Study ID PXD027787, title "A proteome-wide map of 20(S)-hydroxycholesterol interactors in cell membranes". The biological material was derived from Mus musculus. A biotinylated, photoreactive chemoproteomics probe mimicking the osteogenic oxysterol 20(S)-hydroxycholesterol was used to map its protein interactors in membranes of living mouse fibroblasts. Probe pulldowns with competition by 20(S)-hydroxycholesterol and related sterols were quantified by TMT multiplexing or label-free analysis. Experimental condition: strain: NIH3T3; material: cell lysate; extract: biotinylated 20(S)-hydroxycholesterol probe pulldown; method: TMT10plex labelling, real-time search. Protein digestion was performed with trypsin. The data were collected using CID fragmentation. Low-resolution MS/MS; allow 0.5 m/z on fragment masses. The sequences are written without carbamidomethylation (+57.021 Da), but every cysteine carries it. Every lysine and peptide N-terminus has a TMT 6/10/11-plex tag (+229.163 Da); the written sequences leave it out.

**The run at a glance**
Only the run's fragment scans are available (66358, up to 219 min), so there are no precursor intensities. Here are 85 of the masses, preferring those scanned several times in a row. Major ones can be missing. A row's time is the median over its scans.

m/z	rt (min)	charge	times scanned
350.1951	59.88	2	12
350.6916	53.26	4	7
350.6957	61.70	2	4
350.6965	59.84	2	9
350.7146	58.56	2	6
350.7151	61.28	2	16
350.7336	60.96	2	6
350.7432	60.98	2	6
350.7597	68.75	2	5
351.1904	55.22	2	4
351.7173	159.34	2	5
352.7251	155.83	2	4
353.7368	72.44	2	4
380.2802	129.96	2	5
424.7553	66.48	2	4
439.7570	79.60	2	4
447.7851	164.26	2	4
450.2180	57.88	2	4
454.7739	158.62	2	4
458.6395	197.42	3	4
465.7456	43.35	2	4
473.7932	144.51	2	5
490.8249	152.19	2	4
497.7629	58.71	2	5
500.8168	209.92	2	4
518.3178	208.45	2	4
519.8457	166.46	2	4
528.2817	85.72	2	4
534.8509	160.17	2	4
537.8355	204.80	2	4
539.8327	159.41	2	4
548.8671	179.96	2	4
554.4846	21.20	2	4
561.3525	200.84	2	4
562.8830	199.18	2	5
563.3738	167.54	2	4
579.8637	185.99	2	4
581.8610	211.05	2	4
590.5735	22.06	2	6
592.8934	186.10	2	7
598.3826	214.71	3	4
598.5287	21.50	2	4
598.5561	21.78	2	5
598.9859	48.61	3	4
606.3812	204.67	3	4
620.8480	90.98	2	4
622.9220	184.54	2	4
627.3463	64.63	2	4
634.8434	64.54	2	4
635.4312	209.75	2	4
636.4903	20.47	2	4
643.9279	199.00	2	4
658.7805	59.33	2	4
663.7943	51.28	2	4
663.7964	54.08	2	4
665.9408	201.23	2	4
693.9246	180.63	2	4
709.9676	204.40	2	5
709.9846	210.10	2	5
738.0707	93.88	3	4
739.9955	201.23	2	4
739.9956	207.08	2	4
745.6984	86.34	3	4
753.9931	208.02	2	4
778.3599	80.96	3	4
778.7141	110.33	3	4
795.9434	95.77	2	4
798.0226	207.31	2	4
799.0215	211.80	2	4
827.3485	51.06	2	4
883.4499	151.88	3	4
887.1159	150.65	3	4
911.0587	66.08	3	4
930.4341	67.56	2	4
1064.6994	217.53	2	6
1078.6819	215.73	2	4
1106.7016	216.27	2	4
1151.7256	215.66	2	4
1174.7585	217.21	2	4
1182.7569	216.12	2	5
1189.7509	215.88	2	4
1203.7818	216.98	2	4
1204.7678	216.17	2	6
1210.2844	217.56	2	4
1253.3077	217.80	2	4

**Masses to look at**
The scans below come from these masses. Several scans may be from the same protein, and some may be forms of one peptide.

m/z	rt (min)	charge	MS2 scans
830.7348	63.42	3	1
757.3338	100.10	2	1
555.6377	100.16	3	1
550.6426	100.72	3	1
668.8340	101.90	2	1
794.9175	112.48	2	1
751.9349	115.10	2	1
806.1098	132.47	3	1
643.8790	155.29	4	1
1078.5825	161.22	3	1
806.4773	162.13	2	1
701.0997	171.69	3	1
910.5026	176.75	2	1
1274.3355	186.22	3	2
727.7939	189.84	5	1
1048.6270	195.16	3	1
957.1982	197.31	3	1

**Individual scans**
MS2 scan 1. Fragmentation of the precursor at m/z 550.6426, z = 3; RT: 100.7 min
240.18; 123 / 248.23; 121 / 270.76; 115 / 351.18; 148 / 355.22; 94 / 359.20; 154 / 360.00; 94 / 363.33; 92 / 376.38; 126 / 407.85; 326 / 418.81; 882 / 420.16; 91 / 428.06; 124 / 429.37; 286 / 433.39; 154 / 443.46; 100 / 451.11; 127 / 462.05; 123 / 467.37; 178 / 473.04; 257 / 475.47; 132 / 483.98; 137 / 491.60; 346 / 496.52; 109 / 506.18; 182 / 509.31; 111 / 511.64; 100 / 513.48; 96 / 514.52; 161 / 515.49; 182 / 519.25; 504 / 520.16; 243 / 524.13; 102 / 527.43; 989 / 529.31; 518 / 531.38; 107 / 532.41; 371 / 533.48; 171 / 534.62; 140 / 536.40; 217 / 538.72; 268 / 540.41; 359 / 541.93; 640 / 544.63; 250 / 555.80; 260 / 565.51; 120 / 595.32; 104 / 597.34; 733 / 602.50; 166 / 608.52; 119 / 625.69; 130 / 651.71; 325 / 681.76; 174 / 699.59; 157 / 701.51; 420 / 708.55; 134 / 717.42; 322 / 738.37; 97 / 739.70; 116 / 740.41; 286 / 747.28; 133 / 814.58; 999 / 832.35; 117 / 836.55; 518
Call: EATAVLPAAGPNPGR (confidence 0.99)
Protein: Solute carrier family 49 member 4 (Slc49a4, Q8BFQ6)
Peak assignments: 418.81 = y9++; 443.46 = y4; 475.47 = y10++; 527.43 = b9++; 531.38 = b3; 540.41 = y5; 597.34 = y6; 701.51 = b5; 814.58 = b6; 836.55 = y9

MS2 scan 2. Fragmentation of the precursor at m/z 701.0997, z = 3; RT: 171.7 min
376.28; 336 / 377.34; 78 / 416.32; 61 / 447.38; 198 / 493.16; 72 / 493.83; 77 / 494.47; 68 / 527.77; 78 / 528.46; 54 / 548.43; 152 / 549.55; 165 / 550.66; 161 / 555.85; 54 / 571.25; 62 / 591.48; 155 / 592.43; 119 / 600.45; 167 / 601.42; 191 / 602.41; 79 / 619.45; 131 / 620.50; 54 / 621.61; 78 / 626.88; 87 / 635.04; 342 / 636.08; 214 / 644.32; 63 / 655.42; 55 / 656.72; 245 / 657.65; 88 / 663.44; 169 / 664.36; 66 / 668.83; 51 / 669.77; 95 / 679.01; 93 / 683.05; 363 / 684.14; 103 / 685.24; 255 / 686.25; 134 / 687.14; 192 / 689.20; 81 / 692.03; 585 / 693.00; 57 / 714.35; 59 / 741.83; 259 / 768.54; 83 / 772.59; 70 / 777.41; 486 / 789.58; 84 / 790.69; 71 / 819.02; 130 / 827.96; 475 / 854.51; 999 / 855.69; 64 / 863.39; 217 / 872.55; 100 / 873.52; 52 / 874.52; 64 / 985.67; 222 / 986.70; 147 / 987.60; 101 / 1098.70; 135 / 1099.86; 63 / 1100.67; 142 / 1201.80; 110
Call: GLVAVVTGGASGLGLATAK via the M+1 peak (confidence 0.90) or AFRNIPGITLLNVSK (confidence 0.05)
The evidence is split between these peptides.
Protein: a variant or close relative of 3-hydroxyacyl-CoA dehydrogenase type-2 (Hsd17b10, O08756)
Peak assignments (first sequence): 376.28 = y1; 377.34 = y1 isotope; 447.38 = y2; 548.43 = y3; 601.42 = y4-H2O; 619.45 = y4; 620.50 = y4 isotope; 656.72 = b13++; 685.24 = b14++; 741.83 = b15++; 768.54 = b6; 772.59 = y6-NH3; 777.41 = b16++; 789.58 = y6; 827.96 = b17++; 863.39 = b18++

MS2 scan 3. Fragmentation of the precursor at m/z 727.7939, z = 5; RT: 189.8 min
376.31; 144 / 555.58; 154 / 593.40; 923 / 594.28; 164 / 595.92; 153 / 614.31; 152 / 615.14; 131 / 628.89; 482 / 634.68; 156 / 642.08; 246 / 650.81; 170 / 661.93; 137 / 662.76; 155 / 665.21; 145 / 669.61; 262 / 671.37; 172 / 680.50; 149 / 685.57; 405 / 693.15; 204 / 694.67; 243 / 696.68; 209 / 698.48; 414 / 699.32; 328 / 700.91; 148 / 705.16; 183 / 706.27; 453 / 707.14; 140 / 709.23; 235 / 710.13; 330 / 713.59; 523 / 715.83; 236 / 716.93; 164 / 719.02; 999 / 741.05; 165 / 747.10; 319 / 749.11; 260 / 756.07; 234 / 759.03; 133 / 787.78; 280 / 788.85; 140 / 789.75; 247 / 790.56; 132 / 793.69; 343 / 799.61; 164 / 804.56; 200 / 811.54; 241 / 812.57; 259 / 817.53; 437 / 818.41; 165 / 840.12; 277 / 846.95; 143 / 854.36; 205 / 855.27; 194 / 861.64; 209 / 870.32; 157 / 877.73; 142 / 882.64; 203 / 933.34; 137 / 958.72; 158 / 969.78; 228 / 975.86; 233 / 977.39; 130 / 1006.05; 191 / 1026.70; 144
Call: VIQLGTLVDNLTVDPATGDILAGCHPNPM[+15.9949]K via the M+1 peak (confidence 0.35)
Protein: Serum paraoxonase/lactonase 3 (Pon3, Q62087), if the peptide is right
Peak assignments: 376.31 = y1; 593.40 = y8++; 628.89 = y9++; 685.57 = y10++; 713.59 = y18+++; 747.10 = y19+++

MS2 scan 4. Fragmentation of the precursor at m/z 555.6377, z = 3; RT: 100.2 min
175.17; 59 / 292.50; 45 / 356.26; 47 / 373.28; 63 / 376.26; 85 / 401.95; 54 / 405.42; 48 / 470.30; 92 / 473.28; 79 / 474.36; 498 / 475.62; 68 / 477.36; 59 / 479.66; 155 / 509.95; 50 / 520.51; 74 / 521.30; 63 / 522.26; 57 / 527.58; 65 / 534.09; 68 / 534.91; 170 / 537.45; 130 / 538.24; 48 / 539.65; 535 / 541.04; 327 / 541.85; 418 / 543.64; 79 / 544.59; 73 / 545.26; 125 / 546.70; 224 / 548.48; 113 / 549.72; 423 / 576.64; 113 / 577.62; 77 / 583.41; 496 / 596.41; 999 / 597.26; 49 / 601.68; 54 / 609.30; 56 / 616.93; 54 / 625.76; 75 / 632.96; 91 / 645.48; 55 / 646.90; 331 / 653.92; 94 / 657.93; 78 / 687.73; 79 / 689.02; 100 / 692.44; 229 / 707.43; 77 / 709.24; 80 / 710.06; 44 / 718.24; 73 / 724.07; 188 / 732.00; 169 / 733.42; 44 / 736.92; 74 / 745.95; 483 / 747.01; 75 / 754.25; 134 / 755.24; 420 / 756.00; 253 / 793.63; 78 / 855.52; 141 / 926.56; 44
Call: EDAFYARPLPTR (confidence 0.99)
Protein: Membrane-bound acylglycerophosphatidylinositol O-acyltransferase MBOAT7 (Mboat7, Q8CHK3)
Peak assignments: 175.17 = y1; 356.26 = y3-NH3; 373.28 = y3; 474.36 = b2; 541.85 = b7++; 545.26 = b3; 549.72 = prec-H2O+++; 583.41 = y5; 596.41 = y10++; 646.90 = b9++; 653.92 = y11++; 692.44 = b4; 745.95 = b11++; 855.52 = b5; 926.56 = b6

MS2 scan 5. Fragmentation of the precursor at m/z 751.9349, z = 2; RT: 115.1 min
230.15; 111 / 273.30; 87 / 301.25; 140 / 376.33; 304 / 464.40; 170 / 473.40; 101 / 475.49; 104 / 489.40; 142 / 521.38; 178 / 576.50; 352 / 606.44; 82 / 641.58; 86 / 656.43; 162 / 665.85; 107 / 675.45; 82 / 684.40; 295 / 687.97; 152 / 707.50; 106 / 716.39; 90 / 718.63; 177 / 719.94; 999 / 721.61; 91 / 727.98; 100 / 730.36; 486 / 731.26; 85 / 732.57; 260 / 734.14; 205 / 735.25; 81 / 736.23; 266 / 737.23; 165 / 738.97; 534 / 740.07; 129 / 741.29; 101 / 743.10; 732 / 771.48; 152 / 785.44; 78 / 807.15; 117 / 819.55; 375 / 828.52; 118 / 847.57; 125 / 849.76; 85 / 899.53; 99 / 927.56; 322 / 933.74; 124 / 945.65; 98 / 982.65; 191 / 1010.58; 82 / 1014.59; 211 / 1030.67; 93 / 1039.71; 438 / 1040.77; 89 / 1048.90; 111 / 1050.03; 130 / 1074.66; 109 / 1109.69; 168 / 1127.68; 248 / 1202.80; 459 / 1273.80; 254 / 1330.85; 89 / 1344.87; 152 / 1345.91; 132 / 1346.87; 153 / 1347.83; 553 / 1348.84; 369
Call: AYGYSGVSLK (confidence 0.99)
Protein: Thrombospondin-2 (Thbs2, Q03350)
Peak assignments: 273.30 = a1; 301.25 = b1; 376.33 = y1; 464.40 = b2; 489.40 = y2; 521.38 = b3; 576.50 = y3; 656.43 = a4; 675.45 = y4; 684.40 = b4; 732.57 = y5; 743.10 = prec-H2O++; 771.48 = b5; 819.55 = y6; 828.52 = b6; 899.53 = a7; 927.56 = b7; 982.65 = y7; 1014.59 = b8; 1039.71 = y8; 1040.77 = y8 isotope; 1109.69 = b9-H2O; 1127.68 = b9; 1202.80 = y9

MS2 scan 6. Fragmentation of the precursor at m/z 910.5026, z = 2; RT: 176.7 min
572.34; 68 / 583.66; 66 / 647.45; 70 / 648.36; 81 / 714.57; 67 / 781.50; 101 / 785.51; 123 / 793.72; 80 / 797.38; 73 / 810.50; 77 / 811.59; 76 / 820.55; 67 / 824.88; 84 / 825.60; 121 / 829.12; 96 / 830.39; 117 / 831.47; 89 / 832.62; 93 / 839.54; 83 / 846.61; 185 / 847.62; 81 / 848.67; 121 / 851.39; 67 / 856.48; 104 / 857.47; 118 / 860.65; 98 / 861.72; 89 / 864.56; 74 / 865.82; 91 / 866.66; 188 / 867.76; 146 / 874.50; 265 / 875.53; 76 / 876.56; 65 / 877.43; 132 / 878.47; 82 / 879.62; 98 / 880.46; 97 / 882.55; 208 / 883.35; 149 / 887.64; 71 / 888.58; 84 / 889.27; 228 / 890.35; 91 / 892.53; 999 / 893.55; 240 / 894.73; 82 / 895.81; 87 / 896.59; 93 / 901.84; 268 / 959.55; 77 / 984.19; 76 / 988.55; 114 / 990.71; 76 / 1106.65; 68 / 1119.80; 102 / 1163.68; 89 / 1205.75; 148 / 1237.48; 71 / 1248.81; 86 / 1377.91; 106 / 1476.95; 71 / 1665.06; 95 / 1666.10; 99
Call: NVEEEEFVLLTLR (confidence 0.90)
Protein: Interleukin-1 receptor accessory protein (Il1rap, Q61730)
Peak assignments: 572.34 = b3; 714.57 = y6; 830.39 = b5; 901.84 = prec-H2O++; 959.55 = b6; 990.71 = y8; 1106.65 = b7; 1119.80 = y9; 1205.75 = b8; 1248.81 = y10; 1377.91 = y11; 1476.95 = y12

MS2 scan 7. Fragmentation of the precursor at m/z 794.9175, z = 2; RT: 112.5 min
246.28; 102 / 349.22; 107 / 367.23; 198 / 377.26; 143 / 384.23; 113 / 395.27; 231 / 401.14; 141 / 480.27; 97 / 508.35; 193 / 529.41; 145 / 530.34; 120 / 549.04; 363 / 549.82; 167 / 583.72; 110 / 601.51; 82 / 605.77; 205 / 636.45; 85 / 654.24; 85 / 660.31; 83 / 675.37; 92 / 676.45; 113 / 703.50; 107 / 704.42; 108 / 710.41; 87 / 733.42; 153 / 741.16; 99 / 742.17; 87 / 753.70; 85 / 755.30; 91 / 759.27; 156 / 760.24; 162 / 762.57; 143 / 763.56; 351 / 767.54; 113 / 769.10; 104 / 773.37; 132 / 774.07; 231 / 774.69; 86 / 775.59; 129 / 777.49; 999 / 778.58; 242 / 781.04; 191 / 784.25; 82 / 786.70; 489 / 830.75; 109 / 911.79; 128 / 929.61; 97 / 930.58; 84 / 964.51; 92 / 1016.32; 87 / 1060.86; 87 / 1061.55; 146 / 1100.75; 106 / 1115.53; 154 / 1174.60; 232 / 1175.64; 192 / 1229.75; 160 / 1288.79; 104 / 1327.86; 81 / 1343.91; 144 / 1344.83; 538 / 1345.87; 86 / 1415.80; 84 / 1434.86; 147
Call: GNQPFGVGLEDAR (confidence 0.98)
Protein: Thrombospondin-2 (Thbs2, Q03350)
Peak assignments: 246.28 = y2; 384.23 = b2-NH3; 401.14 = b2; 529.41 = b3; 660.31 = y6; 773.37 = b5; 929.61 = b7; 1060.86 = y10; 1343.91 = b11

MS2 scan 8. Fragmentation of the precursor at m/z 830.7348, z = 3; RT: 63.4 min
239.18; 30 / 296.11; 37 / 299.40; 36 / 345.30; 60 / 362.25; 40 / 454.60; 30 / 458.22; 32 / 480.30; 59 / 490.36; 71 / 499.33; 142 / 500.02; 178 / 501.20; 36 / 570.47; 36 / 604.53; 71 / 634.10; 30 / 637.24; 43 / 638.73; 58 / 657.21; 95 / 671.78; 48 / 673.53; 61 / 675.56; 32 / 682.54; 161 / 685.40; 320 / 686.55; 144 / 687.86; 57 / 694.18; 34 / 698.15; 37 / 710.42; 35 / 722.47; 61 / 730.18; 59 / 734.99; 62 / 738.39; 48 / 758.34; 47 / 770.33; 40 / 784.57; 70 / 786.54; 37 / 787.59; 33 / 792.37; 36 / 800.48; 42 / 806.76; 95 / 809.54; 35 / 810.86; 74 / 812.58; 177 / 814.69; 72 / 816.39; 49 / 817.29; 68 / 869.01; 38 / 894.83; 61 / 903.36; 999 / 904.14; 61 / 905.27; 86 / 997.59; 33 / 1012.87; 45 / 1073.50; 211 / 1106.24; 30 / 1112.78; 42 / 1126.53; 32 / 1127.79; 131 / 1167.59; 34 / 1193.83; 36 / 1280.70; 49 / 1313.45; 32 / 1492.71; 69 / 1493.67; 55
Call: DPQDPSQEPGPDSPGGSSPPRR via the M+1 peak (confidence 0.90)
Protein: Piezo-type mechanosensitive ion channel component 1 (Piezo1, E2JF22)
Peak assignments: 345.30 = b1; 499.33 = y10++ or b7++; 570.47 = b3; 634.10 = y13++; 657.21 = a4; 682.54 = y14++; 685.40 = b4; 686.55 = b4 isotope; 810.86 = y16++; 903.36 = y18++; 1073.50 = y21++; 1112.78 = y11; 1126.53 = b8; 1280.70 = b10

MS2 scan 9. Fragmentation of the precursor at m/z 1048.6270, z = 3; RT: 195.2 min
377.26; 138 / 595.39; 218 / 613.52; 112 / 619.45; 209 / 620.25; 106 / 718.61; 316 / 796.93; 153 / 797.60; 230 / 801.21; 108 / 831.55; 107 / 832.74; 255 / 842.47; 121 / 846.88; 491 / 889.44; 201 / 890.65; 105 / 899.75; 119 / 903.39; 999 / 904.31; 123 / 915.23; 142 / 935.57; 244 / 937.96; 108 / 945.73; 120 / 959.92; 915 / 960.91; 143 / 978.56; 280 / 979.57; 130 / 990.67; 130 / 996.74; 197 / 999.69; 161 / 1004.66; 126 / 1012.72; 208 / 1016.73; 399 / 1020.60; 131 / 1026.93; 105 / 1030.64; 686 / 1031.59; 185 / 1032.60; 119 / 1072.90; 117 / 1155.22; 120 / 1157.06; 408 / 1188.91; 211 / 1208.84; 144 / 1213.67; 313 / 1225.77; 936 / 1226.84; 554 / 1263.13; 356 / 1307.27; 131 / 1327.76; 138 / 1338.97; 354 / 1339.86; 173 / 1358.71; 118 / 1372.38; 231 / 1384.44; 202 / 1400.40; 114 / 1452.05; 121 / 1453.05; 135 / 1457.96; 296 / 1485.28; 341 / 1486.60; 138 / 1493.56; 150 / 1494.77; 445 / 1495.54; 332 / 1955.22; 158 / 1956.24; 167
Call: FLEVIKPFCVILPEIQKPER via the M+1 peak (confidence 0.55) or FLEVIKPFCVILPEIQ[+0.9840]KPER (confidence 0.45)
Deamidation and a 13C precursor both add about 1 Da.
Protein: Protein transport protein Sec61 subunit alpha isoform 1 (Sec61a1, P61620)
Peak assignments (first sequence): 377.26 = b1; 613.52 = y8++; 619.45 = b3; 620.25 = b3 isotope; 718.61 = b4; 831.55 = b5; 842.47 = y17+++; 846.88 = b10++; 903.39 = b11++; 915.23 = b17+++; 959.92 = b12++; 990.67 = b19+++; 999.69 = y6; 1072.90 = b14++; 1157.06 = y15++; 1188.91 = b6; 1208.84 = y8-NH3; 1213.67 = y16++; 1225.77 = y8; 1226.84 = y8 isotope; 1263.13 = y17++; 1327.76 = y18++; 1338.97 = y9; 1339.86 = y9 isotope; 1452.05 = y10; 1453.05 = y10 isotope; 1485.28 = b19++; 1955.22 = y14; 1956.24 = y14 isotope

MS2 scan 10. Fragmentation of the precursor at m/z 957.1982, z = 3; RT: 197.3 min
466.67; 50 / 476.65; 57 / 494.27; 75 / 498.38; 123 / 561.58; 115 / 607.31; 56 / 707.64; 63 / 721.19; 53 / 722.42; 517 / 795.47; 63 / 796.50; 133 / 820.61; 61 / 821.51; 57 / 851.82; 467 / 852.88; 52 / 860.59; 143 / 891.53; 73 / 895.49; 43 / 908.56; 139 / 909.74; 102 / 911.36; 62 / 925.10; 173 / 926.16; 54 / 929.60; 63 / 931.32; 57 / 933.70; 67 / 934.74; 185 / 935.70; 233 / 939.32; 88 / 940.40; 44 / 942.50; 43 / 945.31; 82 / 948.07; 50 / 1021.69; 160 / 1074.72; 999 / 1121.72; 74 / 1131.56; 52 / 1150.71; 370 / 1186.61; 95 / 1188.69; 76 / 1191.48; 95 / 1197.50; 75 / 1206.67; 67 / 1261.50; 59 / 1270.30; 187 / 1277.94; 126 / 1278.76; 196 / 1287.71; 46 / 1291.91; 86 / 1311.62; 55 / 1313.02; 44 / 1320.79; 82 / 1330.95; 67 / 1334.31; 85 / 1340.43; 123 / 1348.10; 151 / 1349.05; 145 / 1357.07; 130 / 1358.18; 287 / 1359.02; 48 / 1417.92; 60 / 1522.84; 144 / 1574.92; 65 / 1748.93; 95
Call: TYLDWLEQPFPEAVPSLRPLLR (confidence 0.99)
Protein: Membrane-bound acylglycerophosphatidylinositol O-acyltransferase MBOAT7 (Mboat7, Q8CHK3)
Peak assignments: 476.65 = y8++; 494.27 = b2; 498.38 = y4; 561.58 = y10++; 607.31 = b3; 722.42 = b4; 796.50 = y14++; 851.82 = y15-H2O++; 860.59 = y15++; 908.56 = b5; 909.74 = b5 isotope; 925.10 = y16++; 933.70 = y8-H2O; 934.74 = y8-NH3; 1021.69 = b6; 1074.72 = y18++; 1121.72 = y10; 1150.71 = b7; 1186.61 = b18++; 1188.69 = y20++; 1270.30 = y21++; 1278.76 = b8; 1291.91 = b20++; 1330.95 = y12-NH3; 1522.84 = b10; 1748.93 = b12

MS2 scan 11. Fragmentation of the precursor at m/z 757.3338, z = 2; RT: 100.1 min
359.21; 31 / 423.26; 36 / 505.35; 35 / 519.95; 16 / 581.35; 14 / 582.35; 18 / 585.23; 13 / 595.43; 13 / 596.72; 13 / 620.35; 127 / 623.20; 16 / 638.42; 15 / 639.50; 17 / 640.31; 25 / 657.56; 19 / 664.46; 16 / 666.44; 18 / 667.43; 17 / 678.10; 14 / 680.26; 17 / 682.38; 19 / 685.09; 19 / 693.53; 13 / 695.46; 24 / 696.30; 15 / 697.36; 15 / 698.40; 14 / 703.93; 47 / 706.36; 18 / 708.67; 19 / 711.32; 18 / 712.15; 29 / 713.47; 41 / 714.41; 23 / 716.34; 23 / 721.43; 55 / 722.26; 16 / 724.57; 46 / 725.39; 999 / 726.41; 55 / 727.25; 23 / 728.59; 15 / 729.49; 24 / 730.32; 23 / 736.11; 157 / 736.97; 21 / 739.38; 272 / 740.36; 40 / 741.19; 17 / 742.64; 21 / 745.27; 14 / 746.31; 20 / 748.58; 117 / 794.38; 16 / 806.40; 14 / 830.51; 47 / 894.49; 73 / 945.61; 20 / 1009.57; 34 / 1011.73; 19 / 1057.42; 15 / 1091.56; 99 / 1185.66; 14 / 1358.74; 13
Call: CDDWGLDTM[+15.9949]R (confidence 0.90)
Protein: Interleukin-1 receptor accessory protein (Il1rap, Q61730)
Peak assignments: 423.26 = y3; 505.35 = b2; 620.35 = b3; 748.58 = prec-H2O++; 894.49 = y7; 1009.57 = y8; 1091.56 = b7

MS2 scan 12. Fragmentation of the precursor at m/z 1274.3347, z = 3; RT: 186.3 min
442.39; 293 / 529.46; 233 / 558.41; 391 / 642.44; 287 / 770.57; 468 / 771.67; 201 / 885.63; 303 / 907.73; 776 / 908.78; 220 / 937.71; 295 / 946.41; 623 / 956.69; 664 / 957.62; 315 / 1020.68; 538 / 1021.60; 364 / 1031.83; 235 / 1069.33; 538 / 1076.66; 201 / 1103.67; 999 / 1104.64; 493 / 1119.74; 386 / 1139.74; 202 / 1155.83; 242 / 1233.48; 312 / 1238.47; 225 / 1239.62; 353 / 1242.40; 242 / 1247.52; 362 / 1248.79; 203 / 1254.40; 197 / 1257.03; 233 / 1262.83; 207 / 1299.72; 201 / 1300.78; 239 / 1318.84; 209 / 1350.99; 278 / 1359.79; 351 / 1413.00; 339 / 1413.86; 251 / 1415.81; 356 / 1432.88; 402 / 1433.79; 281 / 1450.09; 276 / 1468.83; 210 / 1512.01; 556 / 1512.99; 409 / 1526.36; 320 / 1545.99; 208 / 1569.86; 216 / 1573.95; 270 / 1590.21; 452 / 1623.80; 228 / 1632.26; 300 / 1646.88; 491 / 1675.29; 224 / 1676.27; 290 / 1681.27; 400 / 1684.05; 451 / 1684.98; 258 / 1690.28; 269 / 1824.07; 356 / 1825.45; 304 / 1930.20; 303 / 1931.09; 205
Call: QLSPTEAFPVLVGDMDNSGSLN[+0.9840]AQVIHQLSPGLR (confidence 0.50) or QLSPTEAFPVLVGDMDN[+0.9840]SGSLNAQVIHQLSPGLR (confidence 0.20) or QLSPTEAFPVLVGDMDNSGSLNAQ[+0.9840]VIHQLSPGLR (confidence 0.10)
The peaks do not settle the modification site.
Protein: Mitochondrial import receptor subunit TOM40 homolog (Tomm40, Q9QYA2), if the peptide is right
Peak assignments (first sequence): 442.39 = y4; 529.46 = y5; 558.41 = b3; 642.44 = y6; 770.57 = y7; 771.67 = y7 isotope; 885.63 = b6; 907.73 = y8; 908.78 = y8 isotope; 937.71 = y18-H2O++; 946.41 = y18++; 956.69 = b7; 957.62 = b7 isotope; 1020.68 = y9; 1021.60 = y9 isotope; 1103.67 = b8; 1104.64 = b8 isotope; 1119.74 = y10; 1155.83 = y22++; 1299.72 = b10; 1300.78 = y12-H2O; 1318.84 = y12; 1350.99 = y26-H2O++; 1359.79 = y26++; 1413.00 = b11; 1413.86 = b11 isotope; 1468.83 = y28++; 1512.01 = b12; 1512.99 = b12 isotope; 1526.36 = b27++; 1590.21 = b28++; 1632.26 = y31++; 1646.88 = b29++; 1676.27 = y32++; 1684.05 = b14; 1684.98 = b14 isotope; 1690.28 = b30++; 1824.07 = b33++; 1930.20 = b16; 1931.09 = b16 isotope

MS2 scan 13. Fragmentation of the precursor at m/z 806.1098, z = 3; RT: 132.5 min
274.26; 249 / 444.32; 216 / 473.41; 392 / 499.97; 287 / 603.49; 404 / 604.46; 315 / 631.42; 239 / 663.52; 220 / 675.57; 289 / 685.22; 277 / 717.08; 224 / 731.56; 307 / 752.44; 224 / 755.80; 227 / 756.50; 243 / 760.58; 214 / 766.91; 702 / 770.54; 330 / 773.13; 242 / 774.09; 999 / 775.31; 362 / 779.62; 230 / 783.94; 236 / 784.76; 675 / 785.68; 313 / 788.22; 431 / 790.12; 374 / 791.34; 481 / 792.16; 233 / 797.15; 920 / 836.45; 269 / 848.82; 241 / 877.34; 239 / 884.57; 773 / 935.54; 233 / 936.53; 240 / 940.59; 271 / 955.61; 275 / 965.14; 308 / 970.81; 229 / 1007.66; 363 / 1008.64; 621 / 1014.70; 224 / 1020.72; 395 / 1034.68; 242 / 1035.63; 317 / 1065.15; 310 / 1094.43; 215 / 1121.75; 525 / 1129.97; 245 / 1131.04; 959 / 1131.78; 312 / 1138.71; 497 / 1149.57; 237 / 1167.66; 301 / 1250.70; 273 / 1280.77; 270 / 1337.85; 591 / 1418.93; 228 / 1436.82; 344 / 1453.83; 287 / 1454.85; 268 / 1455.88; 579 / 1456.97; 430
Call: FCGTFRPAPVVAPGNQVTLR (confidence 0.99)
Protein: Procollagen C-endopeptidase enhancer 1 (Pcolce, Q61398)
Peak assignments: 499.97 = b6++; 731.56 = b11++; 766.91 = b12++; 788.22 = y15++; 884.57 = y8; 940.59 = y18++; 955.61 = y9; 965.14 = b16++; 1014.70 = b17++; 1020.72 = y19++; 1065.15 = b18++; 1121.75 = b19++; 1149.57 = b8-NH3; 1250.70 = y12; 1418.93 = y14

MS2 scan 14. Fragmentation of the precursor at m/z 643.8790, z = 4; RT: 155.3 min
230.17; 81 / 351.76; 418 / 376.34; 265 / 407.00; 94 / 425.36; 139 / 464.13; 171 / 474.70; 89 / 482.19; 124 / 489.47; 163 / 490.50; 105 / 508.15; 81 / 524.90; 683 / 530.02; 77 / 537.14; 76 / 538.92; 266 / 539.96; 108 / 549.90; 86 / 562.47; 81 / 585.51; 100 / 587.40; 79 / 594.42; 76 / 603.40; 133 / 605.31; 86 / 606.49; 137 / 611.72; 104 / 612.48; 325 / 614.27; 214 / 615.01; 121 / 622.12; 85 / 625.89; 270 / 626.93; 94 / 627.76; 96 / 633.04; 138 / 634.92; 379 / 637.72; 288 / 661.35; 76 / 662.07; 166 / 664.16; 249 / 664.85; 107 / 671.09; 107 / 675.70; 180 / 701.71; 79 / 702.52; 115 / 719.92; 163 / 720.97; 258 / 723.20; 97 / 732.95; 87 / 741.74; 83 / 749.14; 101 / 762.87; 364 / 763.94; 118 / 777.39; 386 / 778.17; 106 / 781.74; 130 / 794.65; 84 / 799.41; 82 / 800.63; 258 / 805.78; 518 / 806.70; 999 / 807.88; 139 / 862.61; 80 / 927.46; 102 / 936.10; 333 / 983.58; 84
Call: KDFINFVSDKEWK (confidence 0.99)
Protein: Thioredoxin-related transmembrane protein 1 (Tmx1, Q8VBT0)
Peak assignments: 351.76 = b2++; 376.34 = y1; 425.36 = b3++; 524.90 = y4++; 538.92 = b5++; 562.47 = y2; 587.40 = b1; 612.48 = b6++; 625.89 = y6++; 662.07 = b7++; 675.70 = y7++; 702.52 = b2; 749.14 = y8++; 762.87 = b9++; 805.78 = y9++; 862.61 = y10++; 936.10 = y11++

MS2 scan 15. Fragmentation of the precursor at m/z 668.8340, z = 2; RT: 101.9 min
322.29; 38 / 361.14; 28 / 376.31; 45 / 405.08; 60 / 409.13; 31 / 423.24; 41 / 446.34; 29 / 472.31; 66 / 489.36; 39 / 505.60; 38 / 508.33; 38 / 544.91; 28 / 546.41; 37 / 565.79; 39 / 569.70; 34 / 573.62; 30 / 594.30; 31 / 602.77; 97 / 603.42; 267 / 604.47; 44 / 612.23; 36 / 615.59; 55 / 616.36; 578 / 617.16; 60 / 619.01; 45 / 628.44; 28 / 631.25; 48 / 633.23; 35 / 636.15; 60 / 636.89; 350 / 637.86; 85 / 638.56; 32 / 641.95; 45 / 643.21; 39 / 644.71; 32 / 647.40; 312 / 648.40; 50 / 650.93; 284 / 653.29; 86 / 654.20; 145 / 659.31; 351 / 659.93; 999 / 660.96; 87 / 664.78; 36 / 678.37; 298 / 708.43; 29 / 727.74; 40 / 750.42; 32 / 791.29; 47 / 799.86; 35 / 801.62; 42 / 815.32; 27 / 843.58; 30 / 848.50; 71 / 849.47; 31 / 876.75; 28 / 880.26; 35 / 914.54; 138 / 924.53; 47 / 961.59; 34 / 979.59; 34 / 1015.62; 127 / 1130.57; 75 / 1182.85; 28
Call: CVGLPSATDTS (confidence 0.99)
Protein: Thioredoxin-related transmembrane protein 1 (Tmx1, Q8VBT0)
Peak assignments: 322.29 = y3; 423.24 = y4; 489.36 = b2; 546.41 = b3; 659.93 = prec-H2O++; 678.37 = y7; 843.58 = b6; 848.50 = y9; 849.47 = y9 isotope; 914.54 = b7; 1015.62 = b8; 1130.57 = b9

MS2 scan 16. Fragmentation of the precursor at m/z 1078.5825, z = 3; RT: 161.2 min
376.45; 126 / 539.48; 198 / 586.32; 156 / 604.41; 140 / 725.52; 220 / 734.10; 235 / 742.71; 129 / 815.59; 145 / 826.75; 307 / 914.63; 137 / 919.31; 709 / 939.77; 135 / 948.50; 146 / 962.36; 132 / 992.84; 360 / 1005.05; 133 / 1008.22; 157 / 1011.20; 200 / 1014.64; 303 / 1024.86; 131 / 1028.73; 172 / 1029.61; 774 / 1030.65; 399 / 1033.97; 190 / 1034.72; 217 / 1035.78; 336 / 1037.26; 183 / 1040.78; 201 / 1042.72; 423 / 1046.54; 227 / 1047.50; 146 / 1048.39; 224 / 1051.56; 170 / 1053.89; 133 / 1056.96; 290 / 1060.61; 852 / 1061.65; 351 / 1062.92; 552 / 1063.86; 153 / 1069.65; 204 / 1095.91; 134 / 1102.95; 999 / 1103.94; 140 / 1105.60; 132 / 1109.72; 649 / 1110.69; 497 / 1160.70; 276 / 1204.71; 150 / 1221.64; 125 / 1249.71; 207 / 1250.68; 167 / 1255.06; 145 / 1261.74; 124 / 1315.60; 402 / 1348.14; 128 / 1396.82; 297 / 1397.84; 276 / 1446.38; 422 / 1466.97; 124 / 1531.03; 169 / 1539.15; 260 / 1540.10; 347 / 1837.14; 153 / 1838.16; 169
Call: ITCPNVDGYFPSSVKPSVTWYK via the M+1 peak (confidence 0.90) or ITCPN[+0.9840]VDGYFPSSVKPSVTWYK (confidence 0.05)
Deamidation and a 13C precursor both add about 1 Da.
Protein: Interleukin-1 receptor accessory protein (Il1rap, Q61730)
Peak assignments (first sequence): 376.45 = y1; 539.48 = y2; 586.32 = b3-H2O; 604.41 = b3; 725.52 = y3; 734.10 = y8++; 815.59 = b5; 826.75 = y4; 914.63 = b6; 919.31 = y12++; 992.84 = y13++; 1029.61 = b7; 1030.65 = b7 isotope; 1053.89 = b15-H2O++; 1062.92 = b15++; 1069.65 = b8-NH3; 1102.95 = y15++; 1109.72 = y7; 1110.69 = y7 isotope; 1221.64 = a9; 1249.71 = b9; 1250.68 = b9 isotope; 1255.06 = b19++; 1315.60 = y19++; 1348.14 = b20++; 1396.82 = b10; 1397.84 = b10 isotope; 1466.97 = y8; 1837.14 = y12; 1838.16 = y12 isotope

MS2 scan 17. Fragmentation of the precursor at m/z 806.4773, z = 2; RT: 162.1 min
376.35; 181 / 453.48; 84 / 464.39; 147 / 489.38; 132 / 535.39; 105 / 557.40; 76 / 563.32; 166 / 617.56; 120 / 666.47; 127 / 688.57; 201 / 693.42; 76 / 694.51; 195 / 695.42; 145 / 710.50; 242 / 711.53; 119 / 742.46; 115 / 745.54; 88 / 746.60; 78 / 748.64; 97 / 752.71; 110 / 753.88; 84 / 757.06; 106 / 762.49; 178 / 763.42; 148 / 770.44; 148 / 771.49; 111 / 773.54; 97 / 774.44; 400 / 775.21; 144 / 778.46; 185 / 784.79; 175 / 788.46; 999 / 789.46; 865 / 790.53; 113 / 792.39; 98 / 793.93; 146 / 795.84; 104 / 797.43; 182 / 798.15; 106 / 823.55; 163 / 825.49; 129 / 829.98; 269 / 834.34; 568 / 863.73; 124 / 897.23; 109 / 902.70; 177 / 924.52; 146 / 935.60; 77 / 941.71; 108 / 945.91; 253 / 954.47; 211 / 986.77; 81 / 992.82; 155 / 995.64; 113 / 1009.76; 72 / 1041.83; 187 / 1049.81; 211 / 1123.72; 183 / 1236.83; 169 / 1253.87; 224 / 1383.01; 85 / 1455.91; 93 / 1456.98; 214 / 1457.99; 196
Call: EGFFLTAQLK (confidence 0.99)
Protein: Thrombospondin-2 (Thbs2, Q03350)
Peak assignments: 376.35 = y1; 489.38 = y2; 535.39 = a3; 563.32 = b3; 617.56 = y3; 688.57 = y4; 693.42 = b4-NH3; 710.50 = b4; 711.53 = b4 isotope; 823.55 = b5; 902.70 = y6; 924.52 = b6; 995.64 = b7; 1049.81 = y7; 1123.72 = b8; 1236.83 = b9; 1253.87 = y9

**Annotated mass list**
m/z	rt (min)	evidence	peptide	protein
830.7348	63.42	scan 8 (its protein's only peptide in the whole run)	DPQDPSQEPGPDSPGGSSPPRR via the M+1 peak	Piezo1 (rests on one peptide)
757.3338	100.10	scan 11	CDDWGLDTM[+15.9949]R	Il1rap
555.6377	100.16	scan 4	EDAFYARPLPTR	Mboat7
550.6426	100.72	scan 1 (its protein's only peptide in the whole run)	EATAVLPAAGPNPGR	Slc49a4 (rests on one peptide)
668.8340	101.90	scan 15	CVGLPSATDTS	Tmx1
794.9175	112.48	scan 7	GNQPFGVGLEDAR	Thbs2
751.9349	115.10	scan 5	AYGYSGVSLK	Thbs2
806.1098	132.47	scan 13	FCGTFRPAPVVAPGNQVTLR	Pcolce
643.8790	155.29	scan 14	KDFINFVSDKEWK	Tmx1
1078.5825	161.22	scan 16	ITCPNVDGYFPSSVKPSVTWYK via the M+1 peak	Il1rap
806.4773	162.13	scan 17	EGFFLTAQLK	Thbs2
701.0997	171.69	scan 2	GLVAVVTGGASGLGLATAK via the M+1 peak	a variant or close relative of Hsd17b10
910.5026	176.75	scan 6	NVEEEEFVLLTLR	Il1rap
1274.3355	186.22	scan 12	QLSPTEAFPVLVGDMDNSGSLN[+0.9840]AQVIHQLSPGLR (uncertain)	Tomm40, if the peptide is right
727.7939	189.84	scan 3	VIQLGTLVDNLTVDPATGDILAGCHPNPM[+15.9949]K via the M+1 peak (only a guess)	Pon3, if the peptide is right
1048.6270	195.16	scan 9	FLEVIKPFCVILPEIQKPER via the M+1 peak (uncertain)	Sec61a1
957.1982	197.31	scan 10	TYLDWLEQPFPEAVPSLRPLLR	Mboat7

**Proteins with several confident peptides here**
- Scans 4 and 10: 2 peptides of Membrane-bound acylglycerophosphatidylinositol O-acyltransferase MBOAT7 (Mboat7, Q8CHK3). These scans cover residues 172-193 and 219-230 of its 473 residues.
- Scans 5, 7 and 17: 3 peptides of Thrombospondin-2 (Thbs2, Q03350). These scans cover residues 82-91, 628-640 and 1057-1066 of its 1172 residues.
- Scans 6, 11 and 16: 3 peptides of Interleukin-1 receptor accessory protein (Il1rap, Q61730). These scans cover residues 24-33, 158-179 and 414-426 of its 570 residues.
- Scans 14 and 15: 2 peptides of Thioredoxin-related transmembrane protein 1 (Tmx1, Q8VBT0). These scans cover residues 121-133 and 268-278 of its 278 residues.